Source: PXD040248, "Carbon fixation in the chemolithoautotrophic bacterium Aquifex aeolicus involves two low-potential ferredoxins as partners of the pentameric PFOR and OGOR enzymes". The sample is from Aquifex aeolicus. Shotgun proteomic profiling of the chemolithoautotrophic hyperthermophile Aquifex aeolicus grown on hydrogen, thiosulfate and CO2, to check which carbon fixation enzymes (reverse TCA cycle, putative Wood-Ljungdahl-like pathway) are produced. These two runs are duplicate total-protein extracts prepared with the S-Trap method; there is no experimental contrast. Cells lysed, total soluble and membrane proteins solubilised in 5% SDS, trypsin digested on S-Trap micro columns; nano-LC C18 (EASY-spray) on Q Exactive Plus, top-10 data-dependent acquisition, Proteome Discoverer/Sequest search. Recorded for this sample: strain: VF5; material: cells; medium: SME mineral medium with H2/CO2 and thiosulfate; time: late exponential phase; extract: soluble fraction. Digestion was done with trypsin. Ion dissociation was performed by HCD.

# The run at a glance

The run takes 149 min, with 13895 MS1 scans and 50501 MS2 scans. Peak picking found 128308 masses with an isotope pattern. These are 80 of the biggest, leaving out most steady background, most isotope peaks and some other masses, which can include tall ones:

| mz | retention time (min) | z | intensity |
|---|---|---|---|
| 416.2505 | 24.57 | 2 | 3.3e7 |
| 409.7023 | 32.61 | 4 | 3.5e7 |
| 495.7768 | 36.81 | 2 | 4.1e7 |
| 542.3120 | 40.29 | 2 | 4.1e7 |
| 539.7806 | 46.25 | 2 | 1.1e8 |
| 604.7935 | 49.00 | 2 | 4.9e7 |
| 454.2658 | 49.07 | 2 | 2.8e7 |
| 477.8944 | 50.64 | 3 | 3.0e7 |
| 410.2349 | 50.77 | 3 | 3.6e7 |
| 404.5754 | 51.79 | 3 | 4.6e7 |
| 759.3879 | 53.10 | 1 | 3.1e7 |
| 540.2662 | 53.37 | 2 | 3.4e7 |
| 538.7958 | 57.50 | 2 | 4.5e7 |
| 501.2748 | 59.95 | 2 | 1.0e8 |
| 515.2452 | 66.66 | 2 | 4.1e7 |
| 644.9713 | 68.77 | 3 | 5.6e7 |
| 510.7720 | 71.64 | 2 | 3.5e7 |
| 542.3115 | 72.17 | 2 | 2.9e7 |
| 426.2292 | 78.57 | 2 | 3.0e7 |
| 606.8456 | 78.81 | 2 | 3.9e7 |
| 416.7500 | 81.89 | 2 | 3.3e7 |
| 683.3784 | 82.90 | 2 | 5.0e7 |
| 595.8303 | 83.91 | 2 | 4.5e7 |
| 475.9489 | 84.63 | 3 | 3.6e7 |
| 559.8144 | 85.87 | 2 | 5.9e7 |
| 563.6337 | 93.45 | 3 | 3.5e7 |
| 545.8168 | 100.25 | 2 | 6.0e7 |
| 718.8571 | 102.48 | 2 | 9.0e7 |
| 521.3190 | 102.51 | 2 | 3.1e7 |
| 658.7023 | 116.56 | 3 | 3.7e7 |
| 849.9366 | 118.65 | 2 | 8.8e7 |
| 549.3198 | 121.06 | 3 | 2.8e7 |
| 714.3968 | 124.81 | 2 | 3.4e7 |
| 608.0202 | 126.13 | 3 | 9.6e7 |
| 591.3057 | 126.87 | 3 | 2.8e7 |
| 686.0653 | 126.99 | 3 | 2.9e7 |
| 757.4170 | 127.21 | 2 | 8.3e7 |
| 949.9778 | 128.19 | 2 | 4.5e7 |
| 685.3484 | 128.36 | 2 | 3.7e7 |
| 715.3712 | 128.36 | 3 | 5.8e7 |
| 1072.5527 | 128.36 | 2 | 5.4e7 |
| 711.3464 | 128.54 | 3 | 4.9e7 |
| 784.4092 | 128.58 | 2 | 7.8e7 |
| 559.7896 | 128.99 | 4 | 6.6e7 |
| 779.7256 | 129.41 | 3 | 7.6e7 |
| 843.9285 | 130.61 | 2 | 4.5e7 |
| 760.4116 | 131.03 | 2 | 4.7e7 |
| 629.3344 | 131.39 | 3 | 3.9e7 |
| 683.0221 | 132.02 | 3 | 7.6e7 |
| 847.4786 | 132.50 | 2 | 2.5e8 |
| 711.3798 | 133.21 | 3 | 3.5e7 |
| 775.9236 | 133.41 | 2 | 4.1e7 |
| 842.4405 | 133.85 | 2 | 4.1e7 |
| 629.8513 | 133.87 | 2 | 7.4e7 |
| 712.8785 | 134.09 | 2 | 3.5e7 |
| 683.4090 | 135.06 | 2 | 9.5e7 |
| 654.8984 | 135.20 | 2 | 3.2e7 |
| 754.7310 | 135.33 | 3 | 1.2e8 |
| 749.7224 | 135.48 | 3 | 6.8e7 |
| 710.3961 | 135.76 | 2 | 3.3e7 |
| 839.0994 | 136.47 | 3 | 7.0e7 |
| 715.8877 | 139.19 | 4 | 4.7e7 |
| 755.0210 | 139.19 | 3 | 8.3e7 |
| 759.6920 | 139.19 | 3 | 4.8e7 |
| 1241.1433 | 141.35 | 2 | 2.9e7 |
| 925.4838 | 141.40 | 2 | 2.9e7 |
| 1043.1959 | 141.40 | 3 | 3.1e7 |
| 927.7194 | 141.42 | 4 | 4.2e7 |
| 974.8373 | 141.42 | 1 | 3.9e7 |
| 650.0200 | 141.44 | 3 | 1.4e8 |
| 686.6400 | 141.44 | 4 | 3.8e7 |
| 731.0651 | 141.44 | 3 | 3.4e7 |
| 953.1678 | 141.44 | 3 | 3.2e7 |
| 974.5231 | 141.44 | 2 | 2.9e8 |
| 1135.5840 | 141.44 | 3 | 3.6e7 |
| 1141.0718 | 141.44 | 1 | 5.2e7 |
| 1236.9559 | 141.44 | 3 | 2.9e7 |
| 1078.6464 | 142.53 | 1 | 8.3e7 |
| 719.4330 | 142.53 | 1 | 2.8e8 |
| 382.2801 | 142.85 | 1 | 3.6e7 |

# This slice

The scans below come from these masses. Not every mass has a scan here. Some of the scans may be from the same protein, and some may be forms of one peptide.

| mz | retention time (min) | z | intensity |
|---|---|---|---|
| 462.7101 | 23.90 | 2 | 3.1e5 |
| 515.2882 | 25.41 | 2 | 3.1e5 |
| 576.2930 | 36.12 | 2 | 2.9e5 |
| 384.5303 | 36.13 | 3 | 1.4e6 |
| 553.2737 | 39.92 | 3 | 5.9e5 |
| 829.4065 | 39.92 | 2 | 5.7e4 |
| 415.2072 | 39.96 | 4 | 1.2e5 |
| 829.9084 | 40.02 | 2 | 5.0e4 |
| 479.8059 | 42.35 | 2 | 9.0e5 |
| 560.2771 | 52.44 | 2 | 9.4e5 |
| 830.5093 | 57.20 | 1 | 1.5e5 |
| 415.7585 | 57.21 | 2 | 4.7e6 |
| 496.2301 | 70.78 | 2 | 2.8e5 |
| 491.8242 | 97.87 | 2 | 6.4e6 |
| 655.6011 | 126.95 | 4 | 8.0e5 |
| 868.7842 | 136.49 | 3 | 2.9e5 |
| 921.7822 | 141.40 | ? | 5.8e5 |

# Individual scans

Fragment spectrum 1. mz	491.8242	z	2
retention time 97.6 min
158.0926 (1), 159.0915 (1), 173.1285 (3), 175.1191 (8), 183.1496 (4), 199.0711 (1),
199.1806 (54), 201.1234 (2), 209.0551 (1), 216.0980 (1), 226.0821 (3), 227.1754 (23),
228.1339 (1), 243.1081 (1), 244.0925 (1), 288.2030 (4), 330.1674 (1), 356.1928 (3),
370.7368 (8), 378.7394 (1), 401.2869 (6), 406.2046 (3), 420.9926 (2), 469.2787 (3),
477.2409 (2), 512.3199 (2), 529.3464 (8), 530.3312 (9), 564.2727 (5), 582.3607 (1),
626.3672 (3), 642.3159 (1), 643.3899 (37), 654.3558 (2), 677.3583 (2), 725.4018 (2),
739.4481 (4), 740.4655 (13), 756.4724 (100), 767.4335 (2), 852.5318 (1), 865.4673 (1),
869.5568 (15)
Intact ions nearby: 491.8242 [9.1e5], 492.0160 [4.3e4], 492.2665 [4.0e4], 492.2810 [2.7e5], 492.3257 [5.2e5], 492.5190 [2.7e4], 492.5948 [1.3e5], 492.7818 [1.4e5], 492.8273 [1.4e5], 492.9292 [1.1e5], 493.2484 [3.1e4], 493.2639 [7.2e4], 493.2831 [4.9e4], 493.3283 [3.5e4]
Peaks accounted for:
* 175.12 = y1
* 288.20 = y2
* 401.29 = y3
* 529.35 = y4
* 643.39 = y5
* 756.47 = y6
* 378.74 = y6++
* 869.56 = y7
* 227.18 = b2
* 582.36 = b5
* 158.09 = y1-NH3
* 512.32 = y4-NH3
* 626.37 = y5-NH3
* 739.45 = y6-NH3
* 852.53 = y7-NH3
* 199.18 = a2
* 228.13 = internal IN
* 243.11 = internal NQ
* 356.19 = internal INQ
* 469.28 = internal IINQ
What it could be:
#1 IIINQLIR (99%)
Further peaks fit a co-eluting peptide: TVEVAEGILSAGSSR, charge 3, m/z 492.60; its peaks: b2 201.12, b3 330.17, y4 406.20, y5 477.24, y6 564.27, y7 677.36

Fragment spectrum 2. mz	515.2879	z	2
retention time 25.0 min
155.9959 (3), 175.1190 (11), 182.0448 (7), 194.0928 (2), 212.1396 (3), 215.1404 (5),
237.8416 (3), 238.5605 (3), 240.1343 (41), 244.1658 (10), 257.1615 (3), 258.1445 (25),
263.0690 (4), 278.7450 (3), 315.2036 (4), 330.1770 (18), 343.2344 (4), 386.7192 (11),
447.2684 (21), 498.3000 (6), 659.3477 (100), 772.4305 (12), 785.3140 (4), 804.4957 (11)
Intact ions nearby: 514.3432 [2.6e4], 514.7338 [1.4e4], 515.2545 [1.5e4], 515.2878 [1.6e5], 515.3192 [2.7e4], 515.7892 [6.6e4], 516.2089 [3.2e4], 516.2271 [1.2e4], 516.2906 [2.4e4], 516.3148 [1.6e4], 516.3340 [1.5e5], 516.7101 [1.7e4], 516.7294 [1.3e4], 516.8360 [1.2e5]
Peaks accounted for:
* 175.12 = y1
* 447.27 = y4
* 659.35 = y6
* 330.18 = y6++
* 772.43 = y7
* 386.72 = y7++
* 258.14 = b3
* 240.13 = b3-H2O
What it could be:
#1 GSIIPDKGSR (90%)

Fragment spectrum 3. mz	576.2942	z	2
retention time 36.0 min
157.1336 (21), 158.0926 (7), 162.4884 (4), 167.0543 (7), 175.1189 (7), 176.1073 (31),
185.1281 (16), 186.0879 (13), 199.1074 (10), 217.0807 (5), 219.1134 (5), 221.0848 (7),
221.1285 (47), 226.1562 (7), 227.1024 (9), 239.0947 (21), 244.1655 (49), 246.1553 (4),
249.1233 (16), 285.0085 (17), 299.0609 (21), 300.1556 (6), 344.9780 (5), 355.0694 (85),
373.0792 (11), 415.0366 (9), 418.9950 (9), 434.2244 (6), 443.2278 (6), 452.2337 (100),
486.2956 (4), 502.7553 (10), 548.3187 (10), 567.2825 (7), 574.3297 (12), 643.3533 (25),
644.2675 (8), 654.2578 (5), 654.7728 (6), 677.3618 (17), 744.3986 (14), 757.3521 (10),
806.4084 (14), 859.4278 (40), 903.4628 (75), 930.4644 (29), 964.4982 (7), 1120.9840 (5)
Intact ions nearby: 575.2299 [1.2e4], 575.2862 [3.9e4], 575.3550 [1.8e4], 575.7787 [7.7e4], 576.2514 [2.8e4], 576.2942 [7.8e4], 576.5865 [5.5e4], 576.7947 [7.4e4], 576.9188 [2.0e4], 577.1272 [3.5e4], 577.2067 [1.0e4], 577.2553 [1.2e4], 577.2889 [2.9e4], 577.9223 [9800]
Peaks accounted for:
* 548.32 = y4
* 677.36 = y5
* 806.41 = y6
* 903.46 = y7
* 452.23 = y7++
* 502.76 = y8++
* 249.12 = b2
* 443.23 = y7-H2O++
* 221.13 = a2
* 567.28 = prec-H2O++
* 644.27 = internal PEEC[Carbamidomethyl]K
* 757.35 = internal PEEC[Carbamidomethyl]KL
What it could be:
#1 FTPEEC[Carbamidomethyl]KLK (98%)

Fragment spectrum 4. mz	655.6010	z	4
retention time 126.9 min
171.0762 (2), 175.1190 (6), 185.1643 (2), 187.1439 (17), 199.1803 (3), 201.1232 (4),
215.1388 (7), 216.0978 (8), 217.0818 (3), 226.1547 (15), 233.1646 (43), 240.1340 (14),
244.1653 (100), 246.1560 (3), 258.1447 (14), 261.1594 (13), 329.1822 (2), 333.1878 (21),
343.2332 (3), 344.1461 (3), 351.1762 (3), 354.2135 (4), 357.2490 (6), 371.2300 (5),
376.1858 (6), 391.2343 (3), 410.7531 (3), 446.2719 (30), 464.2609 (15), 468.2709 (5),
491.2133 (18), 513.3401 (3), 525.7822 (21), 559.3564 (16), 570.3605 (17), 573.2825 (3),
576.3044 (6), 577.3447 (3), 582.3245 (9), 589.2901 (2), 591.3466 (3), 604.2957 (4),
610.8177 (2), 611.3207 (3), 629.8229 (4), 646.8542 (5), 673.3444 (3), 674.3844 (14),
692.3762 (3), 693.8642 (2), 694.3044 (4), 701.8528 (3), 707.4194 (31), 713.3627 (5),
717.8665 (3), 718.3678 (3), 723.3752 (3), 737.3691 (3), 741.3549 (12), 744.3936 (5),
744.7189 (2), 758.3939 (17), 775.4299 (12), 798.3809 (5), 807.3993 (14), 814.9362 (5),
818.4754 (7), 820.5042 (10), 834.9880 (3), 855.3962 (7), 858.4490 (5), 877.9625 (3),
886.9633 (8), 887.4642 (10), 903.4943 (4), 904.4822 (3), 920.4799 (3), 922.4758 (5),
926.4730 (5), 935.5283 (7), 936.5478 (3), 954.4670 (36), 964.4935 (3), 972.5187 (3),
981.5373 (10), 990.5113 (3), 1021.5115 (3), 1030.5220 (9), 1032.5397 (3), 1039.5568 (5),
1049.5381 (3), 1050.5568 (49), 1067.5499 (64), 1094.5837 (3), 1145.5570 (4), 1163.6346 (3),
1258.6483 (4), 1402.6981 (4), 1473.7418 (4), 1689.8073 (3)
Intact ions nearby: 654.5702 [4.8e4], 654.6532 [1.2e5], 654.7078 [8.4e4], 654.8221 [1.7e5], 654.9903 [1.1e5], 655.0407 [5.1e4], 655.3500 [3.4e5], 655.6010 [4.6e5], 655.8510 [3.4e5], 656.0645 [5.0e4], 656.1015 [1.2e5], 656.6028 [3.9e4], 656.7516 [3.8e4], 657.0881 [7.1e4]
Peaks accounted for:
* 175.12 = y1
* 246.16 = y2
* 333.19 = y3
* 446.27 = y4
* 559.36 = y5
* 674.38 = y6
* 775.43 = y7
* 903.49 = y9
* 258.14 = b3
* 371.23 = b4
* 758.39 = b14++
* 814.94 = b15++
* 858.45 = b16++
* 886.96 = b17++
* 922.48 = b18++
* 1030.52 = b20++
* 329.18 = y6-NH3++
* 972.52 = y10-H2O
* 1067.55 = y20-NH3++
* 240.13 = b3-H2O
* 877.96 = b17-H2O++
* 964.49 = b19-NH3++
* 1021.51 = b20-H2O++
* 343.23 = a4
* 216.10 = internal SGA
* 376.19 = internal VEF
* 887.46 = b17++ M+1
What it could be:
#1 GSIIPDKGSRVEFELSGATDLISAR at M+1 (99%)

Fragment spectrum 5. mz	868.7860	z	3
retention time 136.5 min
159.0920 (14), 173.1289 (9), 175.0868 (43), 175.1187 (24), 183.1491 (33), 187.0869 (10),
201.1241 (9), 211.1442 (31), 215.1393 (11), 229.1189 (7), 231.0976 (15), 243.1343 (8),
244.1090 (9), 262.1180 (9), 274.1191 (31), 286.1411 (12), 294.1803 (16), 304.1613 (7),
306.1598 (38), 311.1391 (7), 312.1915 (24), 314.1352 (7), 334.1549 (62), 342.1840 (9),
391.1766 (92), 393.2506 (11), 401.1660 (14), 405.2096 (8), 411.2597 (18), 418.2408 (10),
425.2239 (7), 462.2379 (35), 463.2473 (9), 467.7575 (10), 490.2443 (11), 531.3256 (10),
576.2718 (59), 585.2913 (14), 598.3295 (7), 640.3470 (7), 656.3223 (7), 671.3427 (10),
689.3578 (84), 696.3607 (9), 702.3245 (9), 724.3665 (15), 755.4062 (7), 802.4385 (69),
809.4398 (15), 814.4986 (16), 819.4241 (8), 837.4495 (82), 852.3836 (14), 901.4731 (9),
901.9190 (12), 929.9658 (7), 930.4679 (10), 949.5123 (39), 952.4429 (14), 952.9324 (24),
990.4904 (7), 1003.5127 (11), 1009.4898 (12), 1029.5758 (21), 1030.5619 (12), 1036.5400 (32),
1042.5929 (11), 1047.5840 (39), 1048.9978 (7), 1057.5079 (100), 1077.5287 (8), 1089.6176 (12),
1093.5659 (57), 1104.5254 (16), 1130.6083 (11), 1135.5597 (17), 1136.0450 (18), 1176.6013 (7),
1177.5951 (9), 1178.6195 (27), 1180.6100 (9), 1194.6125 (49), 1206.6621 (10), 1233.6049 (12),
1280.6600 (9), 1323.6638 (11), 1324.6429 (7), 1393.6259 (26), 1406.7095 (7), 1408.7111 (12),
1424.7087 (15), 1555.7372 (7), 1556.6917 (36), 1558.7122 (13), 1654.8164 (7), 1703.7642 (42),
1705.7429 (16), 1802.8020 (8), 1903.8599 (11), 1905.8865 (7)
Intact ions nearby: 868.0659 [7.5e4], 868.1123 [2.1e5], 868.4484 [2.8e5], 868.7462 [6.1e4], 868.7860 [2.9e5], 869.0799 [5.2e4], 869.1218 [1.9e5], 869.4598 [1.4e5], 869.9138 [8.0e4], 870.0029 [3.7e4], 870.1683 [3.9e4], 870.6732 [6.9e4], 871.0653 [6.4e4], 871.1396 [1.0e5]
Peaks accounted for:
* 175.12 = y1
* 304.16 = y2
* 405.21 = y3
* 462.24 = y4
* 576.27 = y5
* 689.36 = y6
* 802.44 = y7
* 949.51 = y8
* 1036.54 = y9
* 1093.57 = y10
* 1194.61 = y11
* 1323.66 = y12
* 1424.71 = y13
* 1555.74 = y14
* 724.37 = b6
* 837.45 = b7
* 467.76 = b8++
* 1047.58 = b9
* 1178.62 = b10
* 640.35 = b11++
* 1408.71 = b12
* 671.34 = y6-H2O
* 1176.60 = y11-H2O
* 1177.60 = y11-NH3
* 1406.71 = y13-H2O
* 211.14 = b2-NH3
* 819.42 = b7-H2O
* 1029.58 = b9-H2O
* 1030.56 = b9-NH3
* 696.36 = b12-NH3++
* 215.14 = internal EI-CO
* 231.10 = internal TE
* 243.13 = internal EI
* 311.14 = internal YF
* 342.18 = internal PLM
What it could be:
#1 KVYFGEIPLMTETGSFIINGTER at M+2 (90%)

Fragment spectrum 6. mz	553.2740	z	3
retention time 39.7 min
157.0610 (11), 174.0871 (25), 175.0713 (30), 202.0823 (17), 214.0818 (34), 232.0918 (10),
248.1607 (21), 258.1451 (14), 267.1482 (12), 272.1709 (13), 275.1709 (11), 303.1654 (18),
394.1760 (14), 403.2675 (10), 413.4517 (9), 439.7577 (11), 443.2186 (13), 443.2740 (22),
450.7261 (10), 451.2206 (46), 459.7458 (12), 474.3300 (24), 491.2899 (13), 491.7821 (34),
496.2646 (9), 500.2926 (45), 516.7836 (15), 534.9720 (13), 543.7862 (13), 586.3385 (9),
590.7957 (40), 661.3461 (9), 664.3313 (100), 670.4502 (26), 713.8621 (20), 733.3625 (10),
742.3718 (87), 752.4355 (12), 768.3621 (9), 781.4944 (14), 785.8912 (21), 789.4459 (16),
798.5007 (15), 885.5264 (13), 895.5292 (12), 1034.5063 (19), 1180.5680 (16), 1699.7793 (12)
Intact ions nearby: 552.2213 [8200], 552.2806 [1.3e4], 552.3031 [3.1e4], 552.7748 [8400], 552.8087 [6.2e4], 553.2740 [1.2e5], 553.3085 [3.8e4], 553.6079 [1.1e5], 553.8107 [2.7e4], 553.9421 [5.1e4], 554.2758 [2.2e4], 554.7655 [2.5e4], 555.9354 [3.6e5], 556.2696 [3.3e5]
Peaks accounted for:
* 275.17 = y2
* 403.27 = y3
* 661.35 = y5
* 789.45 = y6
* 459.75 = y7++
* 1180.57 = y9
* 590.80 = y9++
* 664.33 = y10++
* 713.86 = y11++
* 742.37 = y12++
* 785.89 = y13++
* 175.07 = b2
* 232.09 = b3
* 258.15 = y2-NH3
* 733.36 = y12-H2O++
* 157.06 = b2-H2O
* 214.08 = b3-H2O
What it could be:
#1 SSGVFFDEKEEKQK (99%)

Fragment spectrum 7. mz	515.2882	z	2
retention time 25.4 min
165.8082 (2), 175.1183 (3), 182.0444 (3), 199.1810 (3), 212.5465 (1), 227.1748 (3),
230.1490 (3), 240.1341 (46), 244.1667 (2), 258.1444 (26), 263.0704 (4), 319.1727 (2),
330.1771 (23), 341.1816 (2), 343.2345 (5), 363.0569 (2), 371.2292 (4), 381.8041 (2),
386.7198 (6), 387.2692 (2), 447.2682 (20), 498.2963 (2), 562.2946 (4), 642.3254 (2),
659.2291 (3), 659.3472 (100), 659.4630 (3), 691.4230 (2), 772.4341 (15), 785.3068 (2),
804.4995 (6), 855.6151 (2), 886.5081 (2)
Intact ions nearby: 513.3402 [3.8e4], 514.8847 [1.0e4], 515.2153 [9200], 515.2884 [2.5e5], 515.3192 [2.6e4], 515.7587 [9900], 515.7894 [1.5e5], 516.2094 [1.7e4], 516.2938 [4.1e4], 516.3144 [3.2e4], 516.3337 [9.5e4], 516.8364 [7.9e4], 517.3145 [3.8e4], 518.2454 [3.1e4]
Same precursor as scan 2 and at about the same time. Recurring here: that scan's b3, y1, y4, y6, y6++, y7 and y7++.
Peaks accounted for:
* 175.12 = y1
* 319.17 = y3
* 447.27 = y4
* 562.29 = y5
* 659.35 = y6
* 330.18 = y6++
* 772.43 = y7
* 386.72 = y7++
* 258.14 = b3
* 371.23 = b4
* 642.33 = y6-NH3
* 240.13 = b3-H2O
* 230.15 = a3
* 343.23 = a4
* 199.18 = internal II-CO
* 227.17 = internal II
* 341.18 = internal PDK
What it could be:
#1 GSIIPDKGSR (99%)

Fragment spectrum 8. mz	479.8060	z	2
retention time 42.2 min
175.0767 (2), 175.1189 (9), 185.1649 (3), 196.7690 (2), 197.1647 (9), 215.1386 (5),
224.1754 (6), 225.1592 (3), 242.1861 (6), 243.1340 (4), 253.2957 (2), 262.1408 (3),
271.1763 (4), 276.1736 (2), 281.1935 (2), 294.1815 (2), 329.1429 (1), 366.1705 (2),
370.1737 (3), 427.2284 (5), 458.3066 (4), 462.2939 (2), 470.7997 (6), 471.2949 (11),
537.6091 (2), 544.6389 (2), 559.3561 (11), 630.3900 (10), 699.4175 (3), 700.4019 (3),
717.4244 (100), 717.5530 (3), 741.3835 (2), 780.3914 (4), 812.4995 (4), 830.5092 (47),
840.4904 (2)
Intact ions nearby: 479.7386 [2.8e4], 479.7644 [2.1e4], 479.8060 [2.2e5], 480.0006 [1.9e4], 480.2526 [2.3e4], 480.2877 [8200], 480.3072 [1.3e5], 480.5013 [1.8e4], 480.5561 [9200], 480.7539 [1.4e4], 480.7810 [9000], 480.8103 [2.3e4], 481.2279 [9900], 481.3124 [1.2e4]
Peaks accounted for:
* 175.12 = y1
* 458.31 = y4
* 559.36 = y5
* 630.39 = y6
* 717.42 = y7
* 830.51 = y8
* 242.19 = b2
* 271.18 = y2-NH3
* 699.42 = y7-H2O
* 700.40 = y7-NH3
* 812.50 = y8-H2O
* 224.18 = b2-H2O
* 225.16 = b2-NH3
* 470.80 = prec-H2O++
* 471.29 = prec-NH3++
What it could be:
#1 KLSATAVLR (99%)

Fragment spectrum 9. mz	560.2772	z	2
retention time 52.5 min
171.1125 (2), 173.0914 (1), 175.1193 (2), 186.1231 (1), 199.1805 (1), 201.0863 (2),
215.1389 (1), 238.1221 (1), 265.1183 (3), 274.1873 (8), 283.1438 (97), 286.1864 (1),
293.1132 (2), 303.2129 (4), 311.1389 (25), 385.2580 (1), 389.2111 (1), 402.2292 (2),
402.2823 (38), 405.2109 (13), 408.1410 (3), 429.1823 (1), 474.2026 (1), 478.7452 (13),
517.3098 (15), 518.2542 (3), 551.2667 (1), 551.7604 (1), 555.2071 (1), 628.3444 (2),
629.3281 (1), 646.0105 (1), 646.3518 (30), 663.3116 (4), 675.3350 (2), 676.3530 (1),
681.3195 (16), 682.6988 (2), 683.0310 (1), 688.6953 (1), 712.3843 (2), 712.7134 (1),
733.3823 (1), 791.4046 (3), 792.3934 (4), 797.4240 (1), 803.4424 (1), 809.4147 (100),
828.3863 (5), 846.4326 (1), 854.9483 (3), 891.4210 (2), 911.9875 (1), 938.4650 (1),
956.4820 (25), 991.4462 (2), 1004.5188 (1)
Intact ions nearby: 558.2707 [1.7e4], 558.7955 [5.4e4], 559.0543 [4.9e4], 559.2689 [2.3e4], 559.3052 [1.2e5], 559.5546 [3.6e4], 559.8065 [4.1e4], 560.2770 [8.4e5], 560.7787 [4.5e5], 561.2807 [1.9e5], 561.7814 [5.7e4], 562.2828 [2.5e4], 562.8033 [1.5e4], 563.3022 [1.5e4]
Peaks accounted for:
* 303.21 = y2
* 402.28 = y3
* 517.31 = y4
* 646.35 = y5
* 809.41 = y6
* 405.21 = y6++
* 956.48 = y7
* 478.75 = y7++
* 311.14 = b2
* 474.20 = b3
* 286.19 = y2-NH3
* 385.26 = y3-NH3
* 628.34 = y5-H2O
* 629.33 = y5-NH3
* 791.40 = y6-H2O
* 792.39 = y6-NH3
* 938.47 = y7-H2O
* 283.14 = a2
* 551.27 = prec-H2O++
* 551.76 = prec-NH3++
* 265.12 = internal YE-CO
* 293.11 = internal YE
* 408.14 = internal YED
* 555.21 = internal FYED
What it could be:
#1 YFYEDVRK (99%)

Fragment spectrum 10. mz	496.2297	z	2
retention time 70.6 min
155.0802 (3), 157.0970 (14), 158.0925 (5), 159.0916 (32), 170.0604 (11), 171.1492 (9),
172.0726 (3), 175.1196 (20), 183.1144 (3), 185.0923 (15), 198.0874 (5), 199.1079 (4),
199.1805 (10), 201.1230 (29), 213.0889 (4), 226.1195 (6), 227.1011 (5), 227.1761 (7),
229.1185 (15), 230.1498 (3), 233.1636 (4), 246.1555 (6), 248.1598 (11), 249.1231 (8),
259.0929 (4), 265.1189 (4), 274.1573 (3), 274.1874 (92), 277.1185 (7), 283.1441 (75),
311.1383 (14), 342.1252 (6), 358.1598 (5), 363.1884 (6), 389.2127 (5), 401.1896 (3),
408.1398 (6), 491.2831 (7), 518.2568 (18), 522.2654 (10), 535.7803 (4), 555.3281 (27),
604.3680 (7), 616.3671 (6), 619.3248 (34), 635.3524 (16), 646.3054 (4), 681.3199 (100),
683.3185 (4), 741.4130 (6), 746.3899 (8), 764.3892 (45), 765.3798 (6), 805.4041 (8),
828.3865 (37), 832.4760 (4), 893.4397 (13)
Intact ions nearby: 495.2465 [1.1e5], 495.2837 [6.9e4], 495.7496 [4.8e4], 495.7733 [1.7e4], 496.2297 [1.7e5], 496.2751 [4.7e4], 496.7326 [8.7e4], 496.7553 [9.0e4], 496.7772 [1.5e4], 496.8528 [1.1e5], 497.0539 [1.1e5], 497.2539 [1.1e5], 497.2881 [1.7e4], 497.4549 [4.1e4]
Compared with scan 9, this peptide measures about 128.10 Da lighter. Recurring here: that scan's b2. Shifted by that mass: that scan's y2 to 175.12 (y1 here), y3 to 274.19 (y2 here), y4 to 389.21 (y3 here), y5 to 518.26 (y4 here), y6 to 681.32 (y5 here).
Peaks accounted for:
* 175.12 = y1
* 274.19 = y2
* 389.21 = y3
* 518.26 = y4
* 681.32 = y5
* 828.39 = y6
* 311.14 = b2
* 158.09 = y1-NH3
* 283.14 = a2
* 408.14 = internal YED
What it could be:
#1 YFYEDVR (99%)

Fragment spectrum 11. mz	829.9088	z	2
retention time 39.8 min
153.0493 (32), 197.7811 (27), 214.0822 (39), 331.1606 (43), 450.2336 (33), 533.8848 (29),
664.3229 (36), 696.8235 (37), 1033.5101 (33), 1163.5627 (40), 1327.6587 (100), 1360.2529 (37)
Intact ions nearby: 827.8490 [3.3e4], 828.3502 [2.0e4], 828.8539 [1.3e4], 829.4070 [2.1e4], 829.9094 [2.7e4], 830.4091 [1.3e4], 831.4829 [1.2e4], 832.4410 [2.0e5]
Peaks accounted for:
* 1033.51 = y8
* 1327.66 = y10
* 664.32 = y10++
* 331.16 = b4
* 1163.56 = y9-NH3
* 214.08 = b3-H2O
What it could be:
#1 SSGVFFDEKEEKQK at M+1 (60%)

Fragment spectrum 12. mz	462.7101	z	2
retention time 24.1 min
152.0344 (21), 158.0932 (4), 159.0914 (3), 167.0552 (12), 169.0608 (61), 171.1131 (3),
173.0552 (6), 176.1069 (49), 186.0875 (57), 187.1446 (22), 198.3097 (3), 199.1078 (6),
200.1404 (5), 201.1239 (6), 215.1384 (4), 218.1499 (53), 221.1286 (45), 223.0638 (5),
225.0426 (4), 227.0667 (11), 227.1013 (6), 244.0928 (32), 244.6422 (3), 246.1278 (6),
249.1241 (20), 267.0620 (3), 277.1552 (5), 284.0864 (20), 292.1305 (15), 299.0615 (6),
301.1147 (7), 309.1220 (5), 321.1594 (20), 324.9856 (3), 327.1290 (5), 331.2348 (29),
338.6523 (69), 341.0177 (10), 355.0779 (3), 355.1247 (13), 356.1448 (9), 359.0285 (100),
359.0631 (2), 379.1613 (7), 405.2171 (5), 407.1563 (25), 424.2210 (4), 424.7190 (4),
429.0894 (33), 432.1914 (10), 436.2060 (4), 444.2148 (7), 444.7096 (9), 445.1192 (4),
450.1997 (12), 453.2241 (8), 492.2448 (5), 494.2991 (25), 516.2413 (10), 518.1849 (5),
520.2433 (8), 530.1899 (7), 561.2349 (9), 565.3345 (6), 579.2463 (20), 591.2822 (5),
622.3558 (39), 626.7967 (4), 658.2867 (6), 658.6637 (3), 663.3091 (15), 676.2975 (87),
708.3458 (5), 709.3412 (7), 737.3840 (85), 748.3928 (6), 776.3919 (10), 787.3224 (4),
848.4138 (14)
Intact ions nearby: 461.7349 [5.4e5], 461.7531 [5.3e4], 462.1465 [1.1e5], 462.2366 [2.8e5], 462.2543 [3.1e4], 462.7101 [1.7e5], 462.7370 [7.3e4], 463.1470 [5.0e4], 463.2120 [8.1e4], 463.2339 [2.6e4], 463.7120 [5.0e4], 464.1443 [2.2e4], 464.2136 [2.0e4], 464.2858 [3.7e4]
Peaks accounted for:
* 321.16 = y2
* 450.20 = y3
* 579.25 = y4
* 676.30 = y5
* 338.65 = y5++
* 249.12 = b2
* 432.19 = y3-H2O
* 561.23 = y4-H2O
* 658.29 = y5-H2O
* 221.13 = a2
* 356.14 = internal PEE
* 530.19 = internal PEEC[Propionamide]
What it could be:
#1 FTPEEC[Propionamide]K (25%)

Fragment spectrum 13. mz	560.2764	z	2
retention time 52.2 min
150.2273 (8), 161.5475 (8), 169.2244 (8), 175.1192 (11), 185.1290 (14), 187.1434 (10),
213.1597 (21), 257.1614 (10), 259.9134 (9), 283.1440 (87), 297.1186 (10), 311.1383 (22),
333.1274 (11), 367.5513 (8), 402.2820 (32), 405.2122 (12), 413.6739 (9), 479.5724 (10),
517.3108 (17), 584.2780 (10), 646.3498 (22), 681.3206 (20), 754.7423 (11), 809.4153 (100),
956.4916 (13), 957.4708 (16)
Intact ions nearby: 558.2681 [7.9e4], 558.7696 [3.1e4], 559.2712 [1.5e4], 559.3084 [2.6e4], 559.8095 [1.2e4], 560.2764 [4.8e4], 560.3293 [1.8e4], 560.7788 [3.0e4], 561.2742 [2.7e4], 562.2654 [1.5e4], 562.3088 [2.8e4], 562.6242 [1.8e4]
The same precursor as scan 9 and at about the same time. Shared peaks include that scan's b2, y3, y4, y5, y6, y6++ and y7.
Peaks accounted for:
* 402.28 = y3
* 517.31 = y4
* 646.35 = y5
* 809.42 = y6
* 405.21 = y6++
* 956.49 = y7
* 311.14 = b2
* 283.14 = a2
What it could be:
#1 YFYEDVRK (99%)

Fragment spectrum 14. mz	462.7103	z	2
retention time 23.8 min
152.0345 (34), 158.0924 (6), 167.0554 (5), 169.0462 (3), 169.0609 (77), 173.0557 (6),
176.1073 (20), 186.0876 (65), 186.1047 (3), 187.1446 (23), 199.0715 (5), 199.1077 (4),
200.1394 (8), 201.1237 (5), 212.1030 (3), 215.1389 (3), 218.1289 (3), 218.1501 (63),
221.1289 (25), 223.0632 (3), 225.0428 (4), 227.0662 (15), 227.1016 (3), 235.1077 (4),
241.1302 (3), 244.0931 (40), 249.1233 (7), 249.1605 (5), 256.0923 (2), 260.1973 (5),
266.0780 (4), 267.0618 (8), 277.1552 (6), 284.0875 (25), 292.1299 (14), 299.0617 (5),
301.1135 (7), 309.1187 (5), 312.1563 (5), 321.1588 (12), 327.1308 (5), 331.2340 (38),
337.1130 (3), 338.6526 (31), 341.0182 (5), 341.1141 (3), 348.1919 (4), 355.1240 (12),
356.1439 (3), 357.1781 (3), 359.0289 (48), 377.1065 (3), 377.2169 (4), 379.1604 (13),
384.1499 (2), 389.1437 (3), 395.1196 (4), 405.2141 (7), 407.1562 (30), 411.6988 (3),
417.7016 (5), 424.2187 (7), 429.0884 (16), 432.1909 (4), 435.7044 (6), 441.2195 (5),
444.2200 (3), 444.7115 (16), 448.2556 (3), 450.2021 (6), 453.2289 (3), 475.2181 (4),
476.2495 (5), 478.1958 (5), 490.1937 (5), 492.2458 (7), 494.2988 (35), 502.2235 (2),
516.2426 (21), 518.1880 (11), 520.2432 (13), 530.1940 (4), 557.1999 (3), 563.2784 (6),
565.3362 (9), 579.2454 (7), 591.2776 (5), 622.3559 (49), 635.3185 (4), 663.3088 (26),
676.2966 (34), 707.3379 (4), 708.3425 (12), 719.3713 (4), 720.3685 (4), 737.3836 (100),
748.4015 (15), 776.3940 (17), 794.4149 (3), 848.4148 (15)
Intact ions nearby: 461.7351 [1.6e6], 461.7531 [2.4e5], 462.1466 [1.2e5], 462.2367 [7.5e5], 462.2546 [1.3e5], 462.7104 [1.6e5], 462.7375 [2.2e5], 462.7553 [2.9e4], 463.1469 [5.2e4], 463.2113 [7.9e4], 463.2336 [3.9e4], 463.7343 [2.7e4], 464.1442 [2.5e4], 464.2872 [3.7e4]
Peaks accounted for: none made
What it could be: unidentified

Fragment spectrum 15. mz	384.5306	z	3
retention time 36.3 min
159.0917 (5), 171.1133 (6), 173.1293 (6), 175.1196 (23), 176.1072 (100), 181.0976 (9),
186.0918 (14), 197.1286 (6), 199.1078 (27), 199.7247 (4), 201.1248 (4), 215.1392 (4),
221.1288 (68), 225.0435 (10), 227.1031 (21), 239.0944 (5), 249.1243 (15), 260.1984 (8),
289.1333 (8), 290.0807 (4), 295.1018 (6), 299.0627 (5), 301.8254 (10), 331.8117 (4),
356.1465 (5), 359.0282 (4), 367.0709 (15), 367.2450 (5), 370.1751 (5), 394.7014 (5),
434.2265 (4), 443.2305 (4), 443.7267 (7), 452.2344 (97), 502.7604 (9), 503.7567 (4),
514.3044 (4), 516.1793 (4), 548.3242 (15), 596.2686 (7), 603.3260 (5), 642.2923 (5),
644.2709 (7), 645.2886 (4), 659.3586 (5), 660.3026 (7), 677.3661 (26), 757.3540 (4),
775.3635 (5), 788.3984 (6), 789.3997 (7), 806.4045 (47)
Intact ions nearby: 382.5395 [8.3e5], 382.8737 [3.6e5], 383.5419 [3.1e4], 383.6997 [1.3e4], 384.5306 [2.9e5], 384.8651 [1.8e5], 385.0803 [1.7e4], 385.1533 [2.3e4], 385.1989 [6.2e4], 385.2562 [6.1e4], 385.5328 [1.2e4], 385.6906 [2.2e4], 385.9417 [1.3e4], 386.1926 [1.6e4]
Same neutral mass as scan 3, in a different charge state and at about the same time. Recurring here: scan 3's b2, y4, y5, y6, y7++ and y8++.
Peaks accounted for:
* 260.20 = y2
* 548.32 = y4
* 677.37 = y5
* 806.40 = y6
* 452.23 = y7++
* 301.83 = y7+++
* 502.76 = y8++
* 249.12 = b2
* 659.36 = y5-H2O
* 788.40 = y6-H2O
* 394.70 = y6-H2O++
* 443.23 = y7-H2O++
* 443.73 = y7-NH3++
* 221.13 = a2
* 171.11 = internal TP-CO
* 181.10 = internal TP-H2O
* 199.11 = internal TP
* 227.10 = internal PE
* 289.13 = internal C[Carbamidomethyl]K
* 290.08 = internal EC[Carbamidomethyl]
* 356.15 = internal PEE
* 516.18 = internal PEEC[Carbamidomethyl]
* 644.27 = internal PEEC[Carbamidomethyl]K
* 757.35 = internal PEEC[Carbamidomethyl]KL
What it could be:
#1 FTPEEC[Carbamidomethyl]KLK (99%)

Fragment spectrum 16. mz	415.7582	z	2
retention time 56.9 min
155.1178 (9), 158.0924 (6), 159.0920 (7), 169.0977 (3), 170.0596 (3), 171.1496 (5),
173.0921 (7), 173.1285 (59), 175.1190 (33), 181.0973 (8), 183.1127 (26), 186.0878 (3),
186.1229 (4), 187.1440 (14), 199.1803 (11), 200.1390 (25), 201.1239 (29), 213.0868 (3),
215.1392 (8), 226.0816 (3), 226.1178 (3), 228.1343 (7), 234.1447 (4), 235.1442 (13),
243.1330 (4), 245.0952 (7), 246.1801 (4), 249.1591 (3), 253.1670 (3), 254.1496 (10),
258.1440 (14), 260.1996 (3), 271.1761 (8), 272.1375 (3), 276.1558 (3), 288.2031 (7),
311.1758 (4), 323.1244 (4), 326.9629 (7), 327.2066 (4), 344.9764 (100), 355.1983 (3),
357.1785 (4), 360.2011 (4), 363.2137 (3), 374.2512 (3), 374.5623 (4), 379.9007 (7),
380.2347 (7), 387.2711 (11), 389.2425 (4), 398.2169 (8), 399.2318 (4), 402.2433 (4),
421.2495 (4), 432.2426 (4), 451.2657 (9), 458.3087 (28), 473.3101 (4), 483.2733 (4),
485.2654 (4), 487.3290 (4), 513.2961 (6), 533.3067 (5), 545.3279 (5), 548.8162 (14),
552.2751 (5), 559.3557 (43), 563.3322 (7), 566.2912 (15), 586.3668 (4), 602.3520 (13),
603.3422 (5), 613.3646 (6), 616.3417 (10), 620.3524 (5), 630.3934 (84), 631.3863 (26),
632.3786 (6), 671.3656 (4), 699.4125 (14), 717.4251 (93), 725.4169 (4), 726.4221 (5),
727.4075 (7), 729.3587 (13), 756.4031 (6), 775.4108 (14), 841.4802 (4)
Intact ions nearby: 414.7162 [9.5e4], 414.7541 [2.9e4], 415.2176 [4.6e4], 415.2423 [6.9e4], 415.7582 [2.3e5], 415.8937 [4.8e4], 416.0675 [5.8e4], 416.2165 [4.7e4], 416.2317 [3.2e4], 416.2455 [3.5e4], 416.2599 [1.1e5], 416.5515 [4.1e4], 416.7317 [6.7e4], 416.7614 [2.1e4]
Relative to scan 8, this peptide measures about 128.10 Da lighter. Recurring here: scan 8's y1, y4, y5, y6 and y7.
Peaks accounted for:
* 175.12 = y1
* 288.20 = y2
* 387.27 = y3
* 458.31 = y4
* 559.36 = y5
* 630.39 = y6
* 717.43 = y7
* 201.12 = b2
* 158.09 = y1-NH3
* 271.18 = y2-NH3
* 613.36 = y6-NH3
* 699.41 = y7-H2O
* 183.11 = b2-H2O
* 254.15 = b3-H2O
* 355.20 = b4-H2O
* 173.13 = a2
* 173.09 = internal AT
What it could be:
#1 LSATAVLR (99%)

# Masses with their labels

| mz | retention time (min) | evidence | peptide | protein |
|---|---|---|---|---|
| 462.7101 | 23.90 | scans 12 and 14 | FTPEEC[Propionamide]K (only a guess) | rpoB, if the peptide is right |
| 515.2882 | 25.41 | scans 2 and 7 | GSIIPDKGSR | rpoB |
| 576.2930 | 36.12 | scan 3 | FTPEEC[Carbamidomethyl]KLK | rpoB |
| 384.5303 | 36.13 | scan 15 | FTPEEC[Carbamidomethyl]KLK | rpoB |
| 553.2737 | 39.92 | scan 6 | SSGVFFDEKEEKQK | rpoB |
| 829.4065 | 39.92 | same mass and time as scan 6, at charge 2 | SSGVFFDEKEEKQK | rpoB |
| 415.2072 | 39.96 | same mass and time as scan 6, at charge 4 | SSGVFFDEKEEKQK | rpoB |
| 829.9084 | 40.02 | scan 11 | SSGVFFDEKEEKQK at M+1 (uncertain) | rpoB, if the peptide is right |
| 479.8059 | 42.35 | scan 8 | KLSATAVLR | rpoB |
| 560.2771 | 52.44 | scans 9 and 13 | YFYEDVRK | rpoB |
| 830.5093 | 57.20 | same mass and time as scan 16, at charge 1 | LSATAVLR | rpoB |
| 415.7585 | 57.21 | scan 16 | LSATAVLR | rpoB |
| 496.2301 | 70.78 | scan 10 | YFYEDVR | rpoB |
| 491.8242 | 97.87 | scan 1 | IIINQLIR | rpoB |
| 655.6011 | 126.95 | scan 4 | GSIIPDKGSRVEFELSGATDLISAR at M+1 | rpoB |
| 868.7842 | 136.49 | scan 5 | KVYFGEIPLMTETGSFIINGTER at M+2 | rpoB |
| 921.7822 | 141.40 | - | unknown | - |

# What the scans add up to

- Scans 1, 2, 3, 4, 5, 6, 7, 8, 9, 10, 13, 15 and 16: 10 peptides of DNA-directed RNA polymerase subunit beta (rpoB, O67762). These scans cover residues 112-120, 149-193, 204-228, 233-241 and 254-261 of its 1468 residues. Scans 11 and 12 may belong here too.